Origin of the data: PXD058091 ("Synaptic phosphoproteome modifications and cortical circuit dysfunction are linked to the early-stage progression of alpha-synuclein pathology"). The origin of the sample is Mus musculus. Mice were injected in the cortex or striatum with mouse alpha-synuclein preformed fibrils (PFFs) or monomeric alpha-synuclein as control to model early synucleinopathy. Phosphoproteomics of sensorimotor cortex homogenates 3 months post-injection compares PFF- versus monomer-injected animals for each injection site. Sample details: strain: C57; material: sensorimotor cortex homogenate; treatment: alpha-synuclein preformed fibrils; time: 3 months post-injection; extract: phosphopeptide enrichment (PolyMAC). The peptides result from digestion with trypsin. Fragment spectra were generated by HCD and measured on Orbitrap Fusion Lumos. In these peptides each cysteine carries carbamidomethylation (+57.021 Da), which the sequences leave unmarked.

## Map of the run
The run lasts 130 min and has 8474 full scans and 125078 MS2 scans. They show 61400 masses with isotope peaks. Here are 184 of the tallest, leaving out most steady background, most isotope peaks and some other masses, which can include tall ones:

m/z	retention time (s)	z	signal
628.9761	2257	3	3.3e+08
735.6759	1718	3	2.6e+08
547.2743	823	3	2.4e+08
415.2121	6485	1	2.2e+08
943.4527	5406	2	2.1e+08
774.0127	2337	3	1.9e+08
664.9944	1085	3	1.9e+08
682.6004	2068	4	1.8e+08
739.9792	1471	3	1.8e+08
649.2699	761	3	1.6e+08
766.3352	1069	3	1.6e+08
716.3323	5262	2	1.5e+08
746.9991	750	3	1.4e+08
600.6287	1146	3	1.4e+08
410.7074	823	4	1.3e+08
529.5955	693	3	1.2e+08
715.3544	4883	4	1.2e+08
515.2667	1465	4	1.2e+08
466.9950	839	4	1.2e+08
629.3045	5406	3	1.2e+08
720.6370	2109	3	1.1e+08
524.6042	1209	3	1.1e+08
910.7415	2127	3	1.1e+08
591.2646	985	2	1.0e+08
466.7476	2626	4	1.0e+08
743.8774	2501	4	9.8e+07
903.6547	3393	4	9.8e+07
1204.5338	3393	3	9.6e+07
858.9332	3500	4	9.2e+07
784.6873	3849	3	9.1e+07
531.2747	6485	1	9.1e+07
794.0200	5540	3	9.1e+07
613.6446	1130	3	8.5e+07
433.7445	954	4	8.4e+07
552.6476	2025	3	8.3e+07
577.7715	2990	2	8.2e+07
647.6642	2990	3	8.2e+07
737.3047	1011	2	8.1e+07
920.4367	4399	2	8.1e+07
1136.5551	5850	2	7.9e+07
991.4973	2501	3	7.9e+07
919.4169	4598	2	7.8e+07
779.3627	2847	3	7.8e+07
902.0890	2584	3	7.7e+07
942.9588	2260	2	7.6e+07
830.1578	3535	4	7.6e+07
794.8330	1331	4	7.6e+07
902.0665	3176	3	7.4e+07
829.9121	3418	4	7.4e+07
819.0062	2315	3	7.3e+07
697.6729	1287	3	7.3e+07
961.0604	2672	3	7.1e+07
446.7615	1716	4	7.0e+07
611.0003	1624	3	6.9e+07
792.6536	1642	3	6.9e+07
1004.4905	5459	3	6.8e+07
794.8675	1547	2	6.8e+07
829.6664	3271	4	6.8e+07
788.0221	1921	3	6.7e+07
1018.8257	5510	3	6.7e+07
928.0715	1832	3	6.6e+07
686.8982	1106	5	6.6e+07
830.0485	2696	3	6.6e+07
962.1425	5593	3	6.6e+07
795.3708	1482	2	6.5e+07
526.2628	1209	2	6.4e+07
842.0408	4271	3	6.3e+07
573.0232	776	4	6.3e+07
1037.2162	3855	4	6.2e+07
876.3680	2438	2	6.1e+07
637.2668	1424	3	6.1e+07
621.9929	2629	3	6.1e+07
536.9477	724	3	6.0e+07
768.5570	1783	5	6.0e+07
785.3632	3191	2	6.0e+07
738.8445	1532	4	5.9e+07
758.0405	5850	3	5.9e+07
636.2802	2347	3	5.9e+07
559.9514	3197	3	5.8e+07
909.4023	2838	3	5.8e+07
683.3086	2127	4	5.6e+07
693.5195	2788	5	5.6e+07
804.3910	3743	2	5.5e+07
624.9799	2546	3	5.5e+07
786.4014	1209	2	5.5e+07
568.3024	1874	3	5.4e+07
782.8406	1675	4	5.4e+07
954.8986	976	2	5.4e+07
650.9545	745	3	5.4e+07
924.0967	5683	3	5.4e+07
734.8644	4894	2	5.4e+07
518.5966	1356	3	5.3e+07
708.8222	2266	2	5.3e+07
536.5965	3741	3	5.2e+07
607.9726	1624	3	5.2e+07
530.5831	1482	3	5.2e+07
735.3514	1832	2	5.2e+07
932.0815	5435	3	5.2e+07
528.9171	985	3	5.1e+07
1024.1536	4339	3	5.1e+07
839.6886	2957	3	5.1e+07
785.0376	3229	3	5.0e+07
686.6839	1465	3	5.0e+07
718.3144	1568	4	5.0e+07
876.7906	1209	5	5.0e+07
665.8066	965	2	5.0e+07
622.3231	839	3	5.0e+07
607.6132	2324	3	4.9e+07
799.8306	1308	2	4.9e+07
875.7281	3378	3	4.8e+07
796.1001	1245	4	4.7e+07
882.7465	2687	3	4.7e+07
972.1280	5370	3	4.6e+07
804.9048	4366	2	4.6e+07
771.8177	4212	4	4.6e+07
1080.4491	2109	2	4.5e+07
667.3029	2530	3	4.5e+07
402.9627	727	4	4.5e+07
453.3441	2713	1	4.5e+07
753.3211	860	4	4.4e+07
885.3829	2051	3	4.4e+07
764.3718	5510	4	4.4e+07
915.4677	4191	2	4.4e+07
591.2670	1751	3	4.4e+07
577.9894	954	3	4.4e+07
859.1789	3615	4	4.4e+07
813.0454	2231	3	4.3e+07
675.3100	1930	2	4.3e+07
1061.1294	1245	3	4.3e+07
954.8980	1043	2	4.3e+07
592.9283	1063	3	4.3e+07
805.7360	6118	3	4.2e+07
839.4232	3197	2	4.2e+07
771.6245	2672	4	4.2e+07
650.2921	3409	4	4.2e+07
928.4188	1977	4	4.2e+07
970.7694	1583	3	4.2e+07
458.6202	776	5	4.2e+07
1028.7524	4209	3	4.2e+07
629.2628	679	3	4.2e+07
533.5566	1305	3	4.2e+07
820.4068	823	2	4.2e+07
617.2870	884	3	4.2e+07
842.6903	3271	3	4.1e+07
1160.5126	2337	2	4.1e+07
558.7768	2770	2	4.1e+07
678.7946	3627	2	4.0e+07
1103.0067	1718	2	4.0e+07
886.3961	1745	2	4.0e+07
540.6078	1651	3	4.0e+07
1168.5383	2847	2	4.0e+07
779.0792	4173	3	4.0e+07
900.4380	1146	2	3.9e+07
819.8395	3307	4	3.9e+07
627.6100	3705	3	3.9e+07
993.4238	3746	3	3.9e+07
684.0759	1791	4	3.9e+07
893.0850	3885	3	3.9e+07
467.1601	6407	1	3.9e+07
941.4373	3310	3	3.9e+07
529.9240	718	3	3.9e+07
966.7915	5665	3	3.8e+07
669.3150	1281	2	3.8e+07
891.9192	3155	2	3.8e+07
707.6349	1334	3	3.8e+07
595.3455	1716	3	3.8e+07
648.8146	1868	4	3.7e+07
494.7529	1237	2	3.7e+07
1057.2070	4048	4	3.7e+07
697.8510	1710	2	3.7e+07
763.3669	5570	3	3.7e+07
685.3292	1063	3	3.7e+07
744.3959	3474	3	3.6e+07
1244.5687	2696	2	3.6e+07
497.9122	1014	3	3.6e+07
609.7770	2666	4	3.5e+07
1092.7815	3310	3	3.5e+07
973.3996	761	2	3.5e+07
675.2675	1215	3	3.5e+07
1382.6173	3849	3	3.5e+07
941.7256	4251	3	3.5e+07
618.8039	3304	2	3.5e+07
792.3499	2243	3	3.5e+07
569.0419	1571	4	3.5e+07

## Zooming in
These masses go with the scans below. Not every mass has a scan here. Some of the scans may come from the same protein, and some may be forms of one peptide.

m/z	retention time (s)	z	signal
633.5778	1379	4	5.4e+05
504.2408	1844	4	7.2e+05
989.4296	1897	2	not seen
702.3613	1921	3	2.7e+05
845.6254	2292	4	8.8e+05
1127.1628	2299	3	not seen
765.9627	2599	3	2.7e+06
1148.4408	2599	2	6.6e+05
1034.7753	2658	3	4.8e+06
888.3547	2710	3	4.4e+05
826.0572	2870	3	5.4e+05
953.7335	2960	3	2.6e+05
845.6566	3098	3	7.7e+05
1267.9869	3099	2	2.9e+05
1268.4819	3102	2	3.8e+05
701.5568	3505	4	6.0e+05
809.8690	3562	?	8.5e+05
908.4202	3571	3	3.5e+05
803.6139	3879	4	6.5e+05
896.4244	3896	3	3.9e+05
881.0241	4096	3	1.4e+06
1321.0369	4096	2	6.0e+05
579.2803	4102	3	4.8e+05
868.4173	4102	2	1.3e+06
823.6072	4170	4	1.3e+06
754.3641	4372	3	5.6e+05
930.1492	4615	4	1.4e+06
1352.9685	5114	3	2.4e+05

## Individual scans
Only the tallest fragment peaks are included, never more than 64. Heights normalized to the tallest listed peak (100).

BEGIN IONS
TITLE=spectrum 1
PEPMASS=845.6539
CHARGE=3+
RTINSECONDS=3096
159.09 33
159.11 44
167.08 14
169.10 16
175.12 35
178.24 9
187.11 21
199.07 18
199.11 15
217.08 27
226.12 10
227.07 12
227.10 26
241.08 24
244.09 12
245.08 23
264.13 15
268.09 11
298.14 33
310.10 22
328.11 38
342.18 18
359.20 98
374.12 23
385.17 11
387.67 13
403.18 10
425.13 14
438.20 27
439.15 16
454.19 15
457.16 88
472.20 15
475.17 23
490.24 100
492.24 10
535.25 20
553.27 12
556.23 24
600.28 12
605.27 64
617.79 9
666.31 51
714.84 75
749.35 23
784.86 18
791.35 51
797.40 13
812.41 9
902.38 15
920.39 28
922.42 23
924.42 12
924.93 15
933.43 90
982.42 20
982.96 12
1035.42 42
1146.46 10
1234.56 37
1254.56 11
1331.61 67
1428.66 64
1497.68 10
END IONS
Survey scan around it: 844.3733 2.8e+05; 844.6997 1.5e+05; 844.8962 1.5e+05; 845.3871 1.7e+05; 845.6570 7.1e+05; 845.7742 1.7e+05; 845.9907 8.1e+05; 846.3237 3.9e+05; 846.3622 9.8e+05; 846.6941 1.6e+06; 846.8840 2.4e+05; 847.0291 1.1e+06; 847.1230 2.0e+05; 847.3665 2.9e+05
Ranking:
#1 SVDTS[Phospho]VQTDDEDQDEWDMPSR | 65%
#2 SVDTSVQT[Phospho]DDEDQDEWDMPSR | 30%
The doubt is over which residue is modified.
From: Protein piccolo (Pclo, Q9QYX7)
Annotation (first sequence):
Imm-W: 159.09
a2: 159.11
b2-H2O: 169.10
y1: 175.12
b2: 187.11
y3-NH3: 342.18
y3: 359.20
b4-H2O: 385.17
y6-NH3++: 387.67
b4: 403.18
b5-H3PO4: 472.20
y4: 490.24
y5: 605.27
y6: 791.35
y7-H2O: 902.38
y7: 920.39
y8: 1035.42
y9-NH3: 1146.46

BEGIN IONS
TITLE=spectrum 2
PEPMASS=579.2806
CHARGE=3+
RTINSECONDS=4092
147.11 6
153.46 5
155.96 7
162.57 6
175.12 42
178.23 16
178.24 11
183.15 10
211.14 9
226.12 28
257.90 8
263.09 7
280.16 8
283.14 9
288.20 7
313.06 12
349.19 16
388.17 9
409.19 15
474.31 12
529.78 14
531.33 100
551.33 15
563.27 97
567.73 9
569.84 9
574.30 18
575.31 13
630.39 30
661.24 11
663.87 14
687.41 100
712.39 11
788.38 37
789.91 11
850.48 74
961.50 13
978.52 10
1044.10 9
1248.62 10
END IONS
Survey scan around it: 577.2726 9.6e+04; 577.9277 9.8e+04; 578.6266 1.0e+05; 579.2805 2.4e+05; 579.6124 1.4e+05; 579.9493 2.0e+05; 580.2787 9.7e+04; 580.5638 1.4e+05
Ranking:
#1 MT[Phospho]PPPGPQYGVGSVLR | 99%
From: Protein piccolo (Pclo, Q9QYX7)
Annotation:
y1: 175.12
PQ internal: 226.12
GPQ internal: 283.14
y2: 288.20
b2: 313.06
PPPG internal: 349.19
b4-H3PO4: 409.19
y4: 474.31
y10-NH3++: 529.78
y5: 531.33
b6-H3PO4: 563.27
PPPGPQ internal: 574.30
y6: 630.39
b6: 661.24
y13++: 663.87
y7: 687.41
y14++: 712.39
b8-H3PO4: 788.38
y8: 850.48
y9-NH3: 961.50
y9: 978.52

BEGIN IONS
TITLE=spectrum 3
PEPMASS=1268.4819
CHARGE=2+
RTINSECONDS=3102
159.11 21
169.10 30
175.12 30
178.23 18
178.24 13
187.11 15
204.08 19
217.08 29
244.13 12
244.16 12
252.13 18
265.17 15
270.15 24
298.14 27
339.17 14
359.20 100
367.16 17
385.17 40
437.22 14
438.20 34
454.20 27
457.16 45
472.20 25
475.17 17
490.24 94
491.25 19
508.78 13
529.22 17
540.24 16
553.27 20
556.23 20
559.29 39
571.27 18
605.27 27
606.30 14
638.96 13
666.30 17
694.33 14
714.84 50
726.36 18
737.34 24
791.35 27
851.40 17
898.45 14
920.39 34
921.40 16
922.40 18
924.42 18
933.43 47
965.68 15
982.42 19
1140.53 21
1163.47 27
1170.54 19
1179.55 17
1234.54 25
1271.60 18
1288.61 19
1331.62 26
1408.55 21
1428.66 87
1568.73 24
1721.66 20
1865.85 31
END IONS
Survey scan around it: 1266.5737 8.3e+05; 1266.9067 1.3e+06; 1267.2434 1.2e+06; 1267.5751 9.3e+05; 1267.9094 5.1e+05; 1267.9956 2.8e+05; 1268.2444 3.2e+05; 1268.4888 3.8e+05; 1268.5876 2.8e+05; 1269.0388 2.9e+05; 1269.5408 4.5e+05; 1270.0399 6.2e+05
Ranking:
#1 SVDTSVQT[Phospho]DDEDQDEWDMPSR as its M+1 isotope | 45%
#2 S[Phospho]VDTSVQTDDEDQDEWDMPSR as its M+1 isotope | 25%
#3 SVDTS[Phospho]VQTDDEDQDEWDMPSR as its M+1 isotope | 15%
#4 SVDT[Phospho]SVQTDDEDQDEWDMPSR as its M+1 isotope | 5%
The doubt is over which residue is modified.
From: Protein piccolo (Pclo, Q9QYX7)
Annotation (first sequence):
a2: 159.11
b2-H2O: 169.10
y1: 175.12
b2: 187.11
y3: 359.20
b4-H2O: 385.17
b5-H2O: 472.20
y4: 490.24
b6-H2O: 571.27
y5: 605.27
y6: 791.35
y7: 920.39
y9: 1163.47

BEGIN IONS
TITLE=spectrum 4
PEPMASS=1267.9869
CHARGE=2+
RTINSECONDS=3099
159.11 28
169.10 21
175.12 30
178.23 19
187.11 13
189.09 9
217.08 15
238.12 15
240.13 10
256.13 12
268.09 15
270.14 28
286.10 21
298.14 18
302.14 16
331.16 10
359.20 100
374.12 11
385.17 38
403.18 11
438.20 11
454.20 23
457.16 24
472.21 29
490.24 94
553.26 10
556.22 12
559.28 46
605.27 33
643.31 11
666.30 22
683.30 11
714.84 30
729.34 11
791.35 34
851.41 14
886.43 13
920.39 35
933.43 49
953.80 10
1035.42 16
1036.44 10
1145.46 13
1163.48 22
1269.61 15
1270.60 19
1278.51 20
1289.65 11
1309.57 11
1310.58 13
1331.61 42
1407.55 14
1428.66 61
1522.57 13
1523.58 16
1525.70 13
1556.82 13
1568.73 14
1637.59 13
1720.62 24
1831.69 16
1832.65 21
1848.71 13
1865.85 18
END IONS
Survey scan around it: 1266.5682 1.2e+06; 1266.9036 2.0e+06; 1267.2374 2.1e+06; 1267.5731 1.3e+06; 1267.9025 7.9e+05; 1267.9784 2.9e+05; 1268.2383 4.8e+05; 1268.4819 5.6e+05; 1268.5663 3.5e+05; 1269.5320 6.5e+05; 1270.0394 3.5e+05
Ranking:
#1 SVDTSVQT[Phospho]DDEDQDEWDMPSR | 90%
#2 SVDTS[Phospho]VQTDDEDQDEWDMPSR | 10%
The doubt is over which residue is modified.
From: Protein piccolo (Pclo, Q9QYX7)
Annotation (first sequence):
a2: 159.11
b2-H2O: 169.10
y1: 175.12
b2: 187.11
TS internal: 189.09
DT internal: 217.08
b3: 302.14
y3: 359.20
b4-H2O: 385.17
b4: 403.18
b5-H2O: 472.21
y4: 490.24
y5: 605.27
y6: 791.35
y7: 920.39
y8: 1035.42
y9-H2O: 1145.46
y9: 1163.48
y10: 1278.51
y11: 1407.55
y12: 1522.57
y12 isotope: 1523.58
y13: 1637.59
y14-H3PO4: 1720.62
y15-H3PO4: 1848.71

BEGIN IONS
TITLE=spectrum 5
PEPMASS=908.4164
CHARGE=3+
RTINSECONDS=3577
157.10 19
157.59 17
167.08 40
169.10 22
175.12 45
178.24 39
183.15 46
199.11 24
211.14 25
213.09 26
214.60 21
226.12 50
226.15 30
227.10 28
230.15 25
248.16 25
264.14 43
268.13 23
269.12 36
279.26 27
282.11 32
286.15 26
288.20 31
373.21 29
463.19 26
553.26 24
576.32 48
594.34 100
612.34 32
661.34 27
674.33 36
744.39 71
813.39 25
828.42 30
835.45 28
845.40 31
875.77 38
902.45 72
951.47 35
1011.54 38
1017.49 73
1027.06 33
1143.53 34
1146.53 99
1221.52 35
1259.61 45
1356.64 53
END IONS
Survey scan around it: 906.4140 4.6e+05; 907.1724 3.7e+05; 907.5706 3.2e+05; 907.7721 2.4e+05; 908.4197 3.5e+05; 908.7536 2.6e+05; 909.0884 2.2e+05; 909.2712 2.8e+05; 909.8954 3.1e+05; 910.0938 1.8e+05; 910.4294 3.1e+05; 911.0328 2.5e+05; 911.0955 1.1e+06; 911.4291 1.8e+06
Ranking:
#1 ERPKTPPS[Phospho]NLS[Phospho]PIEDASPTEELR | 45%
#2 ERPKT[Phospho]PPSNLS[Phospho]PIEDASPTEELR | 40%
#3 ERPKT[Phospho]PPS[Phospho]NLSPIEDASPTEELR | 5%
The doubt is over which residue is modified.
From: Protein piccolo (Pclo, Q9QYX7)
Annotation (first sequence):
y1: 175.12
PI-CO internal: 183.15
TP internal: 199.11
PI internal: 211.14
PK internal: 226.15
KT internal: 230.15
b2-NH3: 269.12
b2: 286.15
y2: 288.20
b5-H2O: 594.34
b5: 612.34
y6: 744.39
precursor-H3PO4+++: 875.77
y8: 902.45
y9: 1017.49
y10: 1146.53
y11: 1259.61
y12: 1356.64

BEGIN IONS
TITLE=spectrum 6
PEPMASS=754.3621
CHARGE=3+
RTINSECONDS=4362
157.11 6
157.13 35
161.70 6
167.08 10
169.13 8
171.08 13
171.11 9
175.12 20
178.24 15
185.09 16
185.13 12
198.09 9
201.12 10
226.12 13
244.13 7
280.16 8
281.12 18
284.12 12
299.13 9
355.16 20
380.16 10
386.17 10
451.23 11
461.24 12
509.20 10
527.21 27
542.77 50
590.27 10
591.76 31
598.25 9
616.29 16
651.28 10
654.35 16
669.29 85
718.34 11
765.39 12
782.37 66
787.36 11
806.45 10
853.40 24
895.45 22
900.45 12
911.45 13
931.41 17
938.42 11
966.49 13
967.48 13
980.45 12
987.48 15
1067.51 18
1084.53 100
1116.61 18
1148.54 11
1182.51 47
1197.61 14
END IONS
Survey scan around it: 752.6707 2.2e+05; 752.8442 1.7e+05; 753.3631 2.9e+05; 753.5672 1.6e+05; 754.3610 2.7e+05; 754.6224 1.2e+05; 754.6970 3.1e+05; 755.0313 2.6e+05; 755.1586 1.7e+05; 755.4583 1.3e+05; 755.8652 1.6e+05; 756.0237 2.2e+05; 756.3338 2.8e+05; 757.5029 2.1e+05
Ranking:
#1 AIPGEAGDAAILPSLS[Phospho]QEGQEK | 90%
#2 AIPGEAGDAAILPS[Phospho]LSQEGQEK | 5%
The doubt is over which residue is modified.
From: Regulator of microtubule dynamics protein 3 (Rmdn3, Q3UJU9)
Annotation (first sequence):
a2: 157.13
PS-H2O internal: 167.08
PS internal: 185.09
b2: 185.13
SL internal: 201.12
PGE internal: 284.12
PGEA internal: 355.16
y4: 461.24
PGEAGD internal: 527.21
y10-H3PO4++: 542.77
y5: 590.27
y10++: 591.76
y6: 718.34
b9: 782.37
y7-H3PO4: 787.36
b10: 853.40
y8-H3PO4: 900.45
b11: 966.49
y9-H3PO4: 987.48
y10-H3PO4: 1084.53
y10: 1182.51
y11-H3PO4: 1197.61

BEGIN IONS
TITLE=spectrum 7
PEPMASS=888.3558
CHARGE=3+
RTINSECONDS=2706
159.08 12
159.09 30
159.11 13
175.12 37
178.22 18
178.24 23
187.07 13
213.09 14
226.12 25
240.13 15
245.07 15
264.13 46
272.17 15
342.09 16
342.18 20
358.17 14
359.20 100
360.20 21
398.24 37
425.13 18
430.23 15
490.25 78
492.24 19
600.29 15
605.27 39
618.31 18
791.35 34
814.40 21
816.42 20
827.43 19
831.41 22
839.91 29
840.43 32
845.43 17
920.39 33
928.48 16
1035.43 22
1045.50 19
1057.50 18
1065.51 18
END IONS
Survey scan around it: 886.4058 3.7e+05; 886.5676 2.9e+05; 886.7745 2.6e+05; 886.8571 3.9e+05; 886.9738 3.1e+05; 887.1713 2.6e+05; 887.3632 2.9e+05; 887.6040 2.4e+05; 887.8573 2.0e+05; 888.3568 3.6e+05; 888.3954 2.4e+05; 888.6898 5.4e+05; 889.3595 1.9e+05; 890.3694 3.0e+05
Ranking:
#1 KSVDTSVQT[Phospho]DDEDQDEWDMPSR | 45%
#2 KSVDTS[Phospho]VQTDDEDQDEWDMPSR | 30%
#3 KSVDT[Phospho]SVQTDDEDQDEWDMPSR | 15%
#4 KS[Phospho]VDTSVQTDDEDQDEWDMPSR | 5%
The doubt is over which residue is modified.
From: Protein piccolo (Pclo, Q9QYX7)
Annotation (first sequence):
Imm-W: 159.09
y1: 175.12
y3-NH3: 342.18
y3: 359.20
b4: 430.23
y4: 490.25
b6-H2O: 600.29
y5: 605.27
b6: 618.31
y6: 791.35
b8-H2O: 827.43
b8: 845.43
y7: 920.39
b9-H3PO4: 928.48
y8: 1035.43

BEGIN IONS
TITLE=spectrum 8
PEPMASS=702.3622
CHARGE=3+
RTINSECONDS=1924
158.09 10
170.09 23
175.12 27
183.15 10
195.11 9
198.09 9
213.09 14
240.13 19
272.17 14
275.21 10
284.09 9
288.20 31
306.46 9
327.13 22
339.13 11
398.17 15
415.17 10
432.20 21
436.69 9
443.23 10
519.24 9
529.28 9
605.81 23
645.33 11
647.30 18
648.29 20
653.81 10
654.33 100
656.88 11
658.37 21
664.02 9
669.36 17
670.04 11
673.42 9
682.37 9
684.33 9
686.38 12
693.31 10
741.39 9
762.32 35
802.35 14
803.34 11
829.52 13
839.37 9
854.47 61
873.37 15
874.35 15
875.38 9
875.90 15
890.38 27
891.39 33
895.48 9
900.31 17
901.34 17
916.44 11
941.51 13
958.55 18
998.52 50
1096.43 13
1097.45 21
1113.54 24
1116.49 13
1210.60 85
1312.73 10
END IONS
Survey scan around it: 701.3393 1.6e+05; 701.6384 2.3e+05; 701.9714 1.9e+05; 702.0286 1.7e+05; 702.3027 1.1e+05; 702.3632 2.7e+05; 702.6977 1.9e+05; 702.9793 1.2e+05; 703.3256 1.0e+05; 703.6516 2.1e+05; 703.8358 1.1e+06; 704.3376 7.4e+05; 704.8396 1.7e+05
Ranking: unassigned

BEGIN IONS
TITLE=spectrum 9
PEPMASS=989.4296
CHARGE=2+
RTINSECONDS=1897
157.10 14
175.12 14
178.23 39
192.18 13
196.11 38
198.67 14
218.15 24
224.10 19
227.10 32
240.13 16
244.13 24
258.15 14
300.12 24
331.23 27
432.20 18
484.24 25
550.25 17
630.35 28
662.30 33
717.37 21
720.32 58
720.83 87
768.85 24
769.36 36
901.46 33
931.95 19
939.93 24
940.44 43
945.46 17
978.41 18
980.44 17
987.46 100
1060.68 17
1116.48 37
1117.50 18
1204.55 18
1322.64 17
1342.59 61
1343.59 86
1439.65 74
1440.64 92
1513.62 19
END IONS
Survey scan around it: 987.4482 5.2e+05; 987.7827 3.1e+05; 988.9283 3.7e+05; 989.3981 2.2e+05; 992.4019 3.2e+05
Ranking:
#1 KDS[Phospho]FSQESSPSSPSDLAK as its M+1 isotope | 30%
#2 KDSFS[Phospho]QESSPSSPSDLAK as its M+1 isotope | 25%
#3 KDSFSQESS[Phospho]PSSPSDLAK as its M+1 isotope | 20%
#4 KDSFSQES[Phospho]SPSSPSDLAK as its M+1 isotope | 15%
The doubt is over which residue is modified.
From: Protein piccolo (Pclo, Q9QYX7)
Annotation (first sequence):
y2: 218.15
b2-NH3: 227.10
b2: 244.13
y3: 331.23
y6: 630.35
y7: 717.37
y9: 901.46
precursor-H3PO4++: 939.93
precursor-H3PO4++ isotope: 940.44
b9-H3PO4: 978.41
y12: 1204.55

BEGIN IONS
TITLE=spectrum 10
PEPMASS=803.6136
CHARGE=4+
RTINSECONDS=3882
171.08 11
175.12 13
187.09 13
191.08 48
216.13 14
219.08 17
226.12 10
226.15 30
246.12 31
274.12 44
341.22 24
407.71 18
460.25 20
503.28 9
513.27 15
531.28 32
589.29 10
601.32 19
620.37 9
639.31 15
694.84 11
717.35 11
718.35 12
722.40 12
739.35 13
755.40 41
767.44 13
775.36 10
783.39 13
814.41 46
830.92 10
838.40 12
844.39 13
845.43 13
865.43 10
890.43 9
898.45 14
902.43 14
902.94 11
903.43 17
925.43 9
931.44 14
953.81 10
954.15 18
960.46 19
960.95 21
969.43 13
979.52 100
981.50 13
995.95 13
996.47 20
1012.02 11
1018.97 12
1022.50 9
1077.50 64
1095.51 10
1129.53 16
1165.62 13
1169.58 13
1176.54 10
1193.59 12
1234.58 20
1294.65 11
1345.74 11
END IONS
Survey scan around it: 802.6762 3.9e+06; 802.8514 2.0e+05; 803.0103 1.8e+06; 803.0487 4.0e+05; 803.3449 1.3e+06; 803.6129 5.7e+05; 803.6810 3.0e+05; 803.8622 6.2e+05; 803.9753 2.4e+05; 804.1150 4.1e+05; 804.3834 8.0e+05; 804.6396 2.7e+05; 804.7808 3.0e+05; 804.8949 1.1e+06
Ranking:
#1 SMSDPKPLS[Phospho]PTADESSRAPFQYSEGFTAK | 85%
From: Protein piccolo (Pclo, Q9QYX7)
Annotation:
a2: 191.08
b2: 219.08
y7: 739.35
y15++: 838.40
y8: 902.43
y16++: 902.94
y17++: 960.46
b18++: 969.43
y18++: 995.95
b10-H3PO4: 1022.50
y21-H3PO4++: 1129.53
y23-H3PO4++: 1234.58

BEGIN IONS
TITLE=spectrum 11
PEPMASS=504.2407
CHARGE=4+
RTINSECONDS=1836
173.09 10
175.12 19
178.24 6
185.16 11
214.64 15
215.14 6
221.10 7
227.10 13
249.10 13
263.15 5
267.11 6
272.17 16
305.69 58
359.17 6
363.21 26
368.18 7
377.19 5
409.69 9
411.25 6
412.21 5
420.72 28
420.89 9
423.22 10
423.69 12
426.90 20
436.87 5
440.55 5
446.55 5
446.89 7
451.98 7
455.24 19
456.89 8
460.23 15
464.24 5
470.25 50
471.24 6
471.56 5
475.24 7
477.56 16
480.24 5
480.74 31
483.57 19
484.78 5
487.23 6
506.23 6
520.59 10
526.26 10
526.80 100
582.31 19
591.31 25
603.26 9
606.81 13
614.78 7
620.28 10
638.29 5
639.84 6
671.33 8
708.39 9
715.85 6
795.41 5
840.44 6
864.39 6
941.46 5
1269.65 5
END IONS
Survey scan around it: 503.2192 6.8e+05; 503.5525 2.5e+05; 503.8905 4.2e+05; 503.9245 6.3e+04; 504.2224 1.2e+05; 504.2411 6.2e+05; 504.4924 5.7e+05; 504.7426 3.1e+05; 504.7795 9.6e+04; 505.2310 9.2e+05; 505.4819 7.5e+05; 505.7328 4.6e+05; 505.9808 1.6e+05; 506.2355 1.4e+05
Ranking:
#1 EHKENPELVDDLS[Phospho]PRR | 99%
From: Protein piccolo (Pclo, Q9QYX7)
Annotation:
y1: 175.12
y3++: 214.64
y3++ isotope: 215.14
PE internal: 227.10
b2-H2O: 249.10
b2: 267.11
y5-H3PO4++: 305.69
b6-H2O++: 359.17
y6-H3PO4++: 363.21
b6++: 368.18
b3-H2O: 377.19
y3-NH3: 411.25
y7-H3PO4++: 420.72
b7-H2O++: 423.69
y8-H3PO4++: 470.25
b8-H2O++: 480.24
b4-H2O: 506.23
y9-H3PO4++: 526.80
y10-H3PO4++: 591.31
b5-H2O: 620.28
b5: 638.29
y11-H3PO4++: 639.84
y7-H3PO4: 840.44
b7: 864.39

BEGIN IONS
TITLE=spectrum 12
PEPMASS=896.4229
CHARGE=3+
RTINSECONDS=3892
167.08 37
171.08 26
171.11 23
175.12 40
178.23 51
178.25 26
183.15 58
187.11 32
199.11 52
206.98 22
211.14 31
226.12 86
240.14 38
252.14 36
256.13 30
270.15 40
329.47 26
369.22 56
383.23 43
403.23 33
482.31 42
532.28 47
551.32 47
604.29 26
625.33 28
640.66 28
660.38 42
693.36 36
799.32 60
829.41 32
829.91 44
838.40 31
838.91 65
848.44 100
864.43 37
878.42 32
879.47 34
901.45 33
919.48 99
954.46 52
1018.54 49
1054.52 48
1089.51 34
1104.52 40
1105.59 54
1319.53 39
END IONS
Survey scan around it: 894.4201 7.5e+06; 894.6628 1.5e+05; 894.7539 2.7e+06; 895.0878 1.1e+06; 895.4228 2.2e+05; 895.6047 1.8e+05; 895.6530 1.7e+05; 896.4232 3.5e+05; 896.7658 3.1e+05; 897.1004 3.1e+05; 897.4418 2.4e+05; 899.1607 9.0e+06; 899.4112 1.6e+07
Ranking:
#1 LPTAVSLYS[Phospho]PTDEQSVMQKEGAQK | 80%
#2 LPTAVSLYSPT[Phospho]DEQSVMQKEGAQK | 5%
The doubt is over which residue is modified.
From: Protein piccolo (Pclo, Q9QYX7)
Annotation (first sequence):
a2: 183.15
b2: 211.14
PTA-H2O internal: 252.14
PTA internal: 270.15
PTAV internal: 369.22
b4: 383.23
y4: 403.23
y5: 532.28
b6-H2O: 551.32
y6: 660.38
y15-H2O++: 829.41
y15-NH3++: 829.91
y15++: 838.40
y8-H2O: 901.45
y8: 919.48
y17-H3PO4++: 954.46
y9: 1018.54
y19-H3PO4++: 1054.52
y10: 1105.59

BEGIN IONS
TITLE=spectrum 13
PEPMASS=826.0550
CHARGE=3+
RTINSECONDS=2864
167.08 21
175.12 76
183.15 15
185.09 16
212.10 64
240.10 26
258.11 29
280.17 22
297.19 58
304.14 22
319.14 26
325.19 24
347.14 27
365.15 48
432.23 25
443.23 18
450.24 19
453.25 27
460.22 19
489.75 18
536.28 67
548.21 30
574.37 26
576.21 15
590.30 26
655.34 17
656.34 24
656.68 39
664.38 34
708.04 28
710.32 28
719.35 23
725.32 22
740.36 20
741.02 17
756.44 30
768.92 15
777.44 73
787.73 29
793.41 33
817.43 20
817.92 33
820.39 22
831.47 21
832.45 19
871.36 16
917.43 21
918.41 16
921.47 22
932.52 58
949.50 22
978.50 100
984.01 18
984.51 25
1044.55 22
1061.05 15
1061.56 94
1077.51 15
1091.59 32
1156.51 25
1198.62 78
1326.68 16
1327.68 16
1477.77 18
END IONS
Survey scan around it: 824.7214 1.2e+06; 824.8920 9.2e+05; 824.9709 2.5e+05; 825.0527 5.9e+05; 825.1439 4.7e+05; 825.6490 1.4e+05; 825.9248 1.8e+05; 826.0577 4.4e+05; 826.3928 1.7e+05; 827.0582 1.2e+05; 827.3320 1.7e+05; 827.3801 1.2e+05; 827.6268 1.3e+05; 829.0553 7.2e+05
Ranking:
#1 EQPGS[Phospho]PHSVSGEILGQEKPTYR | 95%
From: Protein piccolo (Pclo, Q9QYX7)
Annotation:
y1: 175.12
b2-H2O: 240.10
b2: 258.11
GQEK internal: 443.23
y8++: 489.75
y4: 536.28
y5: 664.38
y6: 793.41
precursor-NH3+++: 820.39
y7: 921.47
y17++: 949.50
y8: 978.50
y18-H3PO4++: 984.01
y20-H3PO4++: 1061.05
y9: 1091.59
y13: 1477.77

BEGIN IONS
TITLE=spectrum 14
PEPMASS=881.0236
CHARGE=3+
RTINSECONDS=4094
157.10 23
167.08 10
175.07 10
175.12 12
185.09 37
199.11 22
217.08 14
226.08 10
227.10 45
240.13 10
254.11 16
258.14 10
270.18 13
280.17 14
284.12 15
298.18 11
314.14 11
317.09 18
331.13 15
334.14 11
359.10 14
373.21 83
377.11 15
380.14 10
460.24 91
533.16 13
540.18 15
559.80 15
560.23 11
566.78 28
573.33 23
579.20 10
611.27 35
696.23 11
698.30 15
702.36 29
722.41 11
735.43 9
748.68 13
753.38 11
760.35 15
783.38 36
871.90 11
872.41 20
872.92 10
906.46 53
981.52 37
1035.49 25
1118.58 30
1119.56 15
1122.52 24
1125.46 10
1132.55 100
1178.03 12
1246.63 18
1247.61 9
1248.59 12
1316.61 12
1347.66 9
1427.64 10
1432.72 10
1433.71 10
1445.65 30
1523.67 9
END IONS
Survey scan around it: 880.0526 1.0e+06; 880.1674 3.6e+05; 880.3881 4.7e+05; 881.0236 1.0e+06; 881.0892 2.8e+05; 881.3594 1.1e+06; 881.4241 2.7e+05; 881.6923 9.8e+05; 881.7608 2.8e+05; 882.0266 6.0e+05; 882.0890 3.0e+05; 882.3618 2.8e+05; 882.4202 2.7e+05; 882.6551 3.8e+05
Ranking:
#1 SSCSEYSPSIES[Phospho]DPEGFEISPEK | 90%
From: Protein piccolo (Pclo, Q9QYX7)
Annotation:
SP-CO internal: 157.10
SP-H2O internal: 167.08
b2: 175.07
SP internal: 185.09
PE-CO internal: 199.11
SE internal: 217.08
PE internal: 227.10
y2-H2O: 258.14
PSI-H2O internal: 280.17
PEG internal: 284.12
PSI internal: 298.18
SPE internal: 314.14
b3-H2O: 317.09
EGF internal: 334.14
CSE-H2O internal: 359.10
y3: 373.21
CSE internal: 377.11
SEY internal: 380.14
y4: 460.24
b5-H2O: 533.16
CSEY internal: 540.18
y10++: 566.78
y5: 573.33
b6-H2O: 696.23
y6: 702.36
y16-H3PO4++: 871.90
y16-H3PO4++ isotope: 872.41
y8: 906.46
y9: 1035.49
y10: 1132.55
y13-H3PO4: 1445.65
Looks chimeric with: LGVEPSHDDCVSVQHVCTIVSFR (3+), giving y1 175.12, b3 270.18, y6 722.41, y8 981.52, y9 1118.58, y10 1246.63, b14 1523.67

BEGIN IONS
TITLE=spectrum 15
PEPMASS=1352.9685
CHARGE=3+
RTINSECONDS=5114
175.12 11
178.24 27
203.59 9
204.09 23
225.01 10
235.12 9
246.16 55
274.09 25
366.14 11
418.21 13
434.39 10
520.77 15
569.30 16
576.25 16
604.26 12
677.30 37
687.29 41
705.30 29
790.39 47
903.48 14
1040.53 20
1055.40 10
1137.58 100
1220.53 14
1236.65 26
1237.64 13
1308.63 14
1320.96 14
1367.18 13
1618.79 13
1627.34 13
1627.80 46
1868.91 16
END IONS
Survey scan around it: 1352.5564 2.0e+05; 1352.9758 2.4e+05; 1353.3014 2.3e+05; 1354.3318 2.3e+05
Ranking:
#1 EPSGNHTPPQLS[Phospho]PSLSQSTYTTGGSLDVPHIIMQGDAR as its M+1 isotope | 25%
#2 EPSGNHT[Phospho]PPQLSPSLSQSTYTTGGSLDVPHIIMQGDAR as its M+1 isotope | 20%
#3 EPS[Phospho]GNHTPPQLSPSLSQSTYTTGGSLDVPHIIMQGDAR as its M+1 isotope | 5%
#4 EPSGNHTPPQLSPS[Phospho]LSQSTYTTGGSLDVPHIIMQGDAR as its M+1 isotope | 5%
The doubt is over which residue is modified.
From: Ankyrin repeat and sterile alpha motif domain-containing protein 1B (Anks1b, Q8BIZ1), if the peptide is right
Annotation (first sequence):
y1: 175.12
y2: 246.16
y4: 418.21
y9++: 520.77
y10++: 569.30
y6: 677.30
b7-H2O: 705.30
y7: 790.39
y8: 903.48
y9: 1040.53
y10: 1137.58
y11: 1236.65
y25-H2O++: 1308.63

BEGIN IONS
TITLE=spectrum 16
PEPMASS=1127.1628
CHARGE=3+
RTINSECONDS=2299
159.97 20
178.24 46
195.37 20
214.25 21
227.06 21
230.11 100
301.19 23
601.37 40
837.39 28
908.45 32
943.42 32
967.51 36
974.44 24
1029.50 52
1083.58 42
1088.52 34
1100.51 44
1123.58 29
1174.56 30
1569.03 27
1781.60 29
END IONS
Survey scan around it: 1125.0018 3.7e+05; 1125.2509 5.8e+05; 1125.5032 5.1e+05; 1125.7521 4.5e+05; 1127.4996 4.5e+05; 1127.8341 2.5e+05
Ranking:
#1 SAAVLEEHAQEDTAQETHLSS[Phospho]PAES[Phospho]PQKTK | 55%
From: Ankyrin repeat and sterile alpha motif domain-containing protein 1B (Anks1b, Q8BIZ1), if the peptide is right
Annotation:
b3: 230.11
y5++: 301.19
y5: 601.37
b9: 908.45
y9-H3PO4: 967.51
b18++: 974.44

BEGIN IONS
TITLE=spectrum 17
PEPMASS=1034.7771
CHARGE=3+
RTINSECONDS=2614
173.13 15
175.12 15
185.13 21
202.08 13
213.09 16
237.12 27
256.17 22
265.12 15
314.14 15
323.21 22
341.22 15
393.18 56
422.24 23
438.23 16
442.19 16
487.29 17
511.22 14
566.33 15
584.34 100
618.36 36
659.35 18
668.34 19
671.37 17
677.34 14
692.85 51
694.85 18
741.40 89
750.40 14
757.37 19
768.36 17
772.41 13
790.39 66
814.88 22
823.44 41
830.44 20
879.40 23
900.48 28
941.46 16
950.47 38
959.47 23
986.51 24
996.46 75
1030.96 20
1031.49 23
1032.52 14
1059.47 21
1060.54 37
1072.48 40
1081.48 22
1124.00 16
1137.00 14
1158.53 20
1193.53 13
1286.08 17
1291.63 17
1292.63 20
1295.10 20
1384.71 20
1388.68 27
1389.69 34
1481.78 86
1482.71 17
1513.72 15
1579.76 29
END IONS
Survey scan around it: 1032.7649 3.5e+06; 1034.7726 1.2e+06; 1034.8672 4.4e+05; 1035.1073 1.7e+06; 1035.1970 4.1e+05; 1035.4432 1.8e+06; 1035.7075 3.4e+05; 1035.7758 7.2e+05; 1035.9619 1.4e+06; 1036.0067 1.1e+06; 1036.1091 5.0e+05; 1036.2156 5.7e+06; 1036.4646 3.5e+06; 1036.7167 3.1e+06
Ranking:
#1 GGSLGCQTETDPDTQS[Phospho]PPYMGATSPPKDK | 70%
#2 GGSLGCQTETDPDT[Phospho]QSPPYMGATSPPKDK | 5%
#3 GGSLGCQTET[Phospho]DPDTQSPPYMGATSPPKDK | 5%
The doubt is over which residue is modified.
From: Protein piccolo (Pclo, Q9QYX7)
Annotation (first sequence):
b3: 202.08
y4: 487.29
y5-H2O: 566.33
y5: 584.34
y6: 671.37
y13++: 694.85
y9: 900.48
y12: 1291.63
y12 isotope: 1292.63
y13: 1388.68
y13 isotope: 1389.69

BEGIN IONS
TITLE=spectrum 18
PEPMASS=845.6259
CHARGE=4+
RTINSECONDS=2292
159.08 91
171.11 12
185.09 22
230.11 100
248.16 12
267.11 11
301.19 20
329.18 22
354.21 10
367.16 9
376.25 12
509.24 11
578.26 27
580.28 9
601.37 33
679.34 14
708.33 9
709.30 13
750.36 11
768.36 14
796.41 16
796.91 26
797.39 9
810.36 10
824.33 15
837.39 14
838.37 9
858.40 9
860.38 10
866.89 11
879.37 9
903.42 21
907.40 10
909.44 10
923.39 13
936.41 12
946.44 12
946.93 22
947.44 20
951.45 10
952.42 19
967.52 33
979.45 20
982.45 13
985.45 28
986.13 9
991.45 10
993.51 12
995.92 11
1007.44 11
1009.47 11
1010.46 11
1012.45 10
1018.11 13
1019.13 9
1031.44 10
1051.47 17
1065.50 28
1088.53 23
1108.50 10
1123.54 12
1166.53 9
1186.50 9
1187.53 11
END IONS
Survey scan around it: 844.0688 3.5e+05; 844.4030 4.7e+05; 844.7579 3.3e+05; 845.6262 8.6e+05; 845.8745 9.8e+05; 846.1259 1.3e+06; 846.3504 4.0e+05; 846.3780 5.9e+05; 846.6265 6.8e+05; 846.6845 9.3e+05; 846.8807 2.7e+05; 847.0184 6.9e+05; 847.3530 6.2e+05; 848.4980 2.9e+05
Ranking:
#1 SAAVLEEHAQEDTAQETHLSS[Phospho]PAES[Phospho]PQKTK | 65%
#2 SAAVLEEHAQEDTAQETHLS[Phospho]SPAES[Phospho]PQKTK | 10%
#3 SAAVLEEHAQEDTAQET[Phospho]HLSSPAES[Phospho]PQKTK | 5%
#4 SAAVLEEHAQEDT[Phospho]AQETHLSSPAES[Phospho]PQKTK | 5%
The doubt is over which residue is modified.
From: Ankyrin repeat and sterile alpha motif domain-containing protein 1B (Anks1b, Q8BIZ1)
Annotation (first sequence):
b2: 159.08
b3: 230.11
y2: 248.16
y5++: 301.19
b4: 329.18
PQK internal: 354.21
y3: 376.25
LEEH internal: 509.24
y5: 601.37
y6: 768.36
y9-H3PO4: 967.52
y9: 1065.50
y21-H3PO4++: 1187.53

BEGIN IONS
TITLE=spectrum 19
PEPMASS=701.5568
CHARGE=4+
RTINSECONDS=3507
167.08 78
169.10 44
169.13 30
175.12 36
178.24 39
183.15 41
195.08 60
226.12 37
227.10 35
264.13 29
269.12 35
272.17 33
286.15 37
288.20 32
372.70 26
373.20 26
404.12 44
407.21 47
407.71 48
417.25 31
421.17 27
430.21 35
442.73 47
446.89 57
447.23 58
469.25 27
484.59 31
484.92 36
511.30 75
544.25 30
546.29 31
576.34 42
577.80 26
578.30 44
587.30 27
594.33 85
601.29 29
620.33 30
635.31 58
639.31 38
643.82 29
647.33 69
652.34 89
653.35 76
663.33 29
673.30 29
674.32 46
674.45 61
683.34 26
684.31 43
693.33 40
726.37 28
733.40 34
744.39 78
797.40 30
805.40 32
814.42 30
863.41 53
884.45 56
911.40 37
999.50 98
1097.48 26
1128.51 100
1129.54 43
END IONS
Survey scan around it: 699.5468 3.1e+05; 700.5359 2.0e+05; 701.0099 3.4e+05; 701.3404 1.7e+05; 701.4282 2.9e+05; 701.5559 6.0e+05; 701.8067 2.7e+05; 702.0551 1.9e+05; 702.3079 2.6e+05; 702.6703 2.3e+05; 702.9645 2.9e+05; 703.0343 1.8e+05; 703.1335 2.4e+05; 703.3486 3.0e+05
Ranking:
#1 ERPKT[Phospho]PPSNLS[Phospho]PIEDAS[Phospho]PTEELR | 80%
#2 ERPKTPPS[Phospho]NLS[Phospho]PIEDAS[Phospho]PTEELR | 10%
The doubt is over which residue is modified.
From: Protein piccolo (Pclo, Q9QYX7)
Annotation (first sequence):
y1: 175.12
b2-NH3: 269.12
b2: 286.15
y2: 288.20
y6++: 372.70
y7-H3PO4++: 407.21
y7-H3PO4++ isotope: 407.71
y3: 417.25
y8-H3PO4++: 442.73
b4: 511.30
b9++: 544.25
y4: 546.29
b5-H3PO4: 594.33
b11-H3PO4++: 635.31
y5: 647.33
y6-H2O: 726.37
y6: 744.39
y8-H3PO4: 884.45
y7: 911.40
y9: 1097.48
y10-H3PO4: 1128.51

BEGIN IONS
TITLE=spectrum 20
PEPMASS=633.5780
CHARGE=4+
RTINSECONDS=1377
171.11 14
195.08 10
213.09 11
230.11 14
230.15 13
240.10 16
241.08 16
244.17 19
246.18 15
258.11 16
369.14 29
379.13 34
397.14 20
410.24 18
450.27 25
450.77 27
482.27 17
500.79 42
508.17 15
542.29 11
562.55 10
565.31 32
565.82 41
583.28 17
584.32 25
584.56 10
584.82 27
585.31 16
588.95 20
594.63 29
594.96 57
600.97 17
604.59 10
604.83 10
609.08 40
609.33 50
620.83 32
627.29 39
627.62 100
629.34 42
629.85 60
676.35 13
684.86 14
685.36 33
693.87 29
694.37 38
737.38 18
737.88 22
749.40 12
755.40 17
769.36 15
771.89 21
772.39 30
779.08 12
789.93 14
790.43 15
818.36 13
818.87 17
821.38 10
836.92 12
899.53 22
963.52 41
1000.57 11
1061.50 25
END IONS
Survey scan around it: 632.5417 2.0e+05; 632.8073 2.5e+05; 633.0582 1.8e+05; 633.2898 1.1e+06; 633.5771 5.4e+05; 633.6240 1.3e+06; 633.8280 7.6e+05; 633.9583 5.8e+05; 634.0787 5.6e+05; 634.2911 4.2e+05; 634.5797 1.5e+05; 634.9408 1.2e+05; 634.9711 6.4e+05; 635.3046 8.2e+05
Ranking:
#1 VAQKDQGKSEGITKPSLQQPS[Phospho]PK | 60%
From: Protein piccolo (Pclo, Q9QYX7), if the peptide is right
Annotation:
b2: 171.11
y2: 244.17
b4-NH3: 410.24
y9-H3PO4++: 482.27
b5: 542.29
precursor-H3PO4++++: 609.08
precursor-H3PO4++++ isotope: 609.33
y12-NH3++: 693.87
y12-NH3++ isotope: 694.37
y15-H3PO4++: 789.93
y15-H3PO4++ isotope: 790.43
y9-H3PO4: 963.52
y9: 1061.50

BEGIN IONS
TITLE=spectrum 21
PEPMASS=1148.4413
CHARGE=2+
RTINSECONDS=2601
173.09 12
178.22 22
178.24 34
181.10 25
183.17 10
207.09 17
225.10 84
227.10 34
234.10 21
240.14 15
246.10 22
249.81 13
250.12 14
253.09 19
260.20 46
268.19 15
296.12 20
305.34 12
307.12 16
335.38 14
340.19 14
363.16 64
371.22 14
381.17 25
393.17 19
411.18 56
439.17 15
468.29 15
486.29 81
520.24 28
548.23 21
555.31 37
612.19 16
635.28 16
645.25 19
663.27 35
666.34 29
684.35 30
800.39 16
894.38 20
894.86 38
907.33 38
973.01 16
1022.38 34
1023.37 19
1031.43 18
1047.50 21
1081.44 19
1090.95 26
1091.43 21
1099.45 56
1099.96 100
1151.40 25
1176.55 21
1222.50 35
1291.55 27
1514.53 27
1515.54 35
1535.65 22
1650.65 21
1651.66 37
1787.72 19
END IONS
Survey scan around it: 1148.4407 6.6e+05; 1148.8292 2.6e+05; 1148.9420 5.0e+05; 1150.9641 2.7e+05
Ranking:
#1 HSWHDEDDETFDES[Phospho]PELK | 99%
From: Protein piccolo (Pclo, Q9QYX7)
Annotation:
b2-H2O: 207.09
b2: 225.10
PE internal: 227.10
HD internal: 253.09
y2: 260.20
PEL internal: 340.19
y3-H2O: 371.22
b3-H2O: 393.17
b3: 411.18
WHD internal: 439.17
y4: 486.29
a4: 520.24
b4: 548.23
y5-H3PO4: 555.31
y5-H2O: 635.28
b5-H2O: 645.25
b5: 663.27
y6-H3PO4: 684.35
b7: 907.33
y9-H3PO4: 1047.50
precursor-H3PO4++: 1099.45
precursor-H3PO4++ isotope: 1099.96
b9: 1151.40
y10-H3PO4: 1176.55
b12: 1514.53
b12 isotope: 1515.54
y13-H3PO4: 1535.65
y14-H3PO4: 1650.65
y14-H3PO4 isotope: 1651.66
y15-H3PO4: 1787.72

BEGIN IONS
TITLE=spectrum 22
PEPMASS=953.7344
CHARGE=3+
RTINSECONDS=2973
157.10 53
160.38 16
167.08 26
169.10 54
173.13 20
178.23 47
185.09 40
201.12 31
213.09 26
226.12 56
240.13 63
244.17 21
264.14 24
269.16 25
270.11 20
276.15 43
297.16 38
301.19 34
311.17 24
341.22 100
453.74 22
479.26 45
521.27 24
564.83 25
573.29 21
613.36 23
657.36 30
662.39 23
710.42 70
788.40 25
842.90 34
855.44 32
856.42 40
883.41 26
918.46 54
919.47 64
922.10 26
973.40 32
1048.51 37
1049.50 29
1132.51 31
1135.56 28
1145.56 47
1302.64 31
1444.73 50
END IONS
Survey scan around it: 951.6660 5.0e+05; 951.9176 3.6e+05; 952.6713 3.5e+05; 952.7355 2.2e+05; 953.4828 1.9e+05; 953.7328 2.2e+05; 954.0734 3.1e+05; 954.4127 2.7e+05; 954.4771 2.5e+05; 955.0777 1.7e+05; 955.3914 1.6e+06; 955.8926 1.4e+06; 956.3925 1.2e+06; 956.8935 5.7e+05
Ranking:
#1 GGSLGCQTETDPDTQS[Phospho]PPYMGATSPPK | 40%
#2 GGSLGCQTETDPDT[Phospho]QSPPYMGATSPPK | 5%
The doubt is over which residue is modified.
From: Protein piccolo (Pclo, Q9QYX7), if the peptide is right
Annotation (first sequence):
y2: 244.17
b4-H2O: 297.16
y3: 341.22
y11++: 573.29
y7: 657.36
y8: 788.40
b10-H2O: 973.40
y10: 1048.51
y11: 1145.56

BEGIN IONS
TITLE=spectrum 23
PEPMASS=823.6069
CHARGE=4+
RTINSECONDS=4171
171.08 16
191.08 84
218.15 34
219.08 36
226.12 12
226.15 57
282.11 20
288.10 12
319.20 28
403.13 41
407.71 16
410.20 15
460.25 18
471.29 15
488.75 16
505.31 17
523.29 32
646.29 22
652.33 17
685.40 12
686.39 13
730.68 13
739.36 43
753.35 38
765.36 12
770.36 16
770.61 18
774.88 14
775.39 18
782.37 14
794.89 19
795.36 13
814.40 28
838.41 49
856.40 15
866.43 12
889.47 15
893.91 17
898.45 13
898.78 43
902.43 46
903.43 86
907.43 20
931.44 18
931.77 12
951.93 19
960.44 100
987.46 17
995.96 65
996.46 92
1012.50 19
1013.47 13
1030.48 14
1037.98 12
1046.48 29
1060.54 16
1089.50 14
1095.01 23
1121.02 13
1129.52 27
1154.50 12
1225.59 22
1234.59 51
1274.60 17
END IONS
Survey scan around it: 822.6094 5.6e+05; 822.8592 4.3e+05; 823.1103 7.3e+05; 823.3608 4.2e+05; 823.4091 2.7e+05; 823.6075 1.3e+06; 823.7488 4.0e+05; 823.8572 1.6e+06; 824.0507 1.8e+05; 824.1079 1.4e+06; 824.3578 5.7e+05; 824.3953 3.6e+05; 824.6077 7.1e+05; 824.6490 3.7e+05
Against scan 10, this peptide measures about 79.97 Da heavier. The peaks in common include that scan's b2, y7, y8, y15++, y17++ and y18++.
Ranking:
#1 SMS[Phospho]DPKPLS[Phospho]PTADESSRAPFQYSEGFTAK | 95%
From: Protein piccolo (Pclo, Q9QYX7)
Annotation:
a2: 191.08
y2: 218.15
b2: 219.08
PK internal: 226.15
b3-H3PO4: 288.10
y3: 319.20
b4-H3PO4: 403.13
y5: 523.29
y6: 652.33
y7: 739.36
y14++: 794.89
y15++: 838.41
y16-H2O++: 893.91
y8: 902.43
y17-NH3++: 951.93
y17++: 960.44
y18-NH3++: 987.46
y18++: 995.96
y18++ isotope: 996.46
y9-NH3: 1013.47
y9: 1030.48
y19-NH3++: 1037.98
y19++: 1046.48
y20++: 1095.01
y21-H3PO4++: 1129.52
y23-H3PO4++: 1234.59
y11: 1274.60

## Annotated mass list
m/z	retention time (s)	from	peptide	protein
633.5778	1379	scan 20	VAQKDQGKSEGITKPSLQQPS[Phospho]PK (uncertain)	Pclo, if the peptide is right
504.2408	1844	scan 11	EHKENPELVDDLS[Phospho]PRR	Pclo
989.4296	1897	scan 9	KDS[Phospho]FSQESSPSSPSDLAK as its M+1 isotope (site uncertain)	Pclo
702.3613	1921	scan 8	unknown	-
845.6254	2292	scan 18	SAAVLEEHAQEDTAQETHLSS[Phospho]PAES[Phospho]PQKTK (site uncertain)	Anks1b
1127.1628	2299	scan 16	SAAVLEEHAQEDTAQETHLSS[Phospho]PAES[Phospho]PQKTK (uncertain)	Anks1b, if the peptide is right
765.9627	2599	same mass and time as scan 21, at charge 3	HSWHDEDDETFDES[Phospho]PELK	Pclo
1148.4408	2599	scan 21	HSWHDEDDETFDES[Phospho]PELK	Pclo
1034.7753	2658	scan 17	GGSLGCQTETDPDTQS[Phospho]PPYMGATSPPKDK (site uncertain)	Pclo
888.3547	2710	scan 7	KSVDTSVQT[Phospho]DDEDQDEWDMPSR (site uncertain)	Pclo
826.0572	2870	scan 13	EQPGS[Phospho]PHSVSGEILGQEKPTYR	Pclo
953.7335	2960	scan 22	GGSLGCQTETDPDTQS[Phospho]PPYMGATSPPK (only a guess)	Pclo, if the peptide is right
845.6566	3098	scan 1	SVDTS[Phospho]VQTDDEDQDEWDMPSR (site uncertain)	Pclo
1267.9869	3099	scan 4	SVDTSVQT[Phospho]DDEDQDEWDMPSR (site uncertain)	Pclo
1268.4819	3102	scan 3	SVDTSVQT[Phospho]DDEDQDEWDMPSR as its M+1 isotope (site uncertain)	Pclo
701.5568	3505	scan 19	ERPKT[Phospho]PPSNLS[Phospho]PIEDAS[Phospho]PTEELR (site uncertain)	Pclo
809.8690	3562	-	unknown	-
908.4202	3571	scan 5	ERPKTPPS[Phospho]NLS[Phospho]PIEDASPTEELR (site uncertain)	Pclo
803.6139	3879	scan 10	SMSDPKPLS[Phospho]PTADESSRAPFQYSEGFTAK	Pclo
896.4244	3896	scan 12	LPTAVSLYS[Phospho]PTDEQSVMQKEGAQK (site uncertain)	Pclo
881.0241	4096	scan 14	SSCSEYSPSIES[Phospho]DPEGFEISPEK	Pclo
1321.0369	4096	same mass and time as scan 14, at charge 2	SSCSEYSPSIES[Phospho]DPEGFEISPEK	Pclo
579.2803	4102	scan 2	MT[Phospho]PPPGPQYGVGSVLR	Pclo
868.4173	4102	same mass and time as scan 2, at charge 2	MT[Phospho]PPPGPQYGVGSVLR	Pclo
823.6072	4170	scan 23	SMS[Phospho]DPKPLS[Phospho]PTADESSRAPFQYSEGFTAK	Pclo
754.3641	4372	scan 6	AIPGEAGDAAILPSLS[Phospho]QEGQEK (site uncertain)	Rmdn3
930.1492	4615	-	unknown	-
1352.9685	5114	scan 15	EPSGNHTPPQLS[Phospho]PSLSQSTYTTGGSLDVPHIIMQGDAR as its M+1 isotope (only a guess)	Anks1b, if the peptide is right

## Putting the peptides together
- Scans 1, 2, 3, 4, 5, 7, 9, 10, 11, 12, 13, 14, 17, 19, 21 and 23: 12 peptides of Protein piccolo (Pclo, Q9QYX7). These scans cover residues 1330-1347, 1427-1442, 1562-1579, 1756-1778, 1789-1811, 1821-1844, 2284-2305, 2997-3012, 3395-3416, 3491-3519 and 3608-3636 of its 5068 residues. Scans 20 and 22 may belong here too.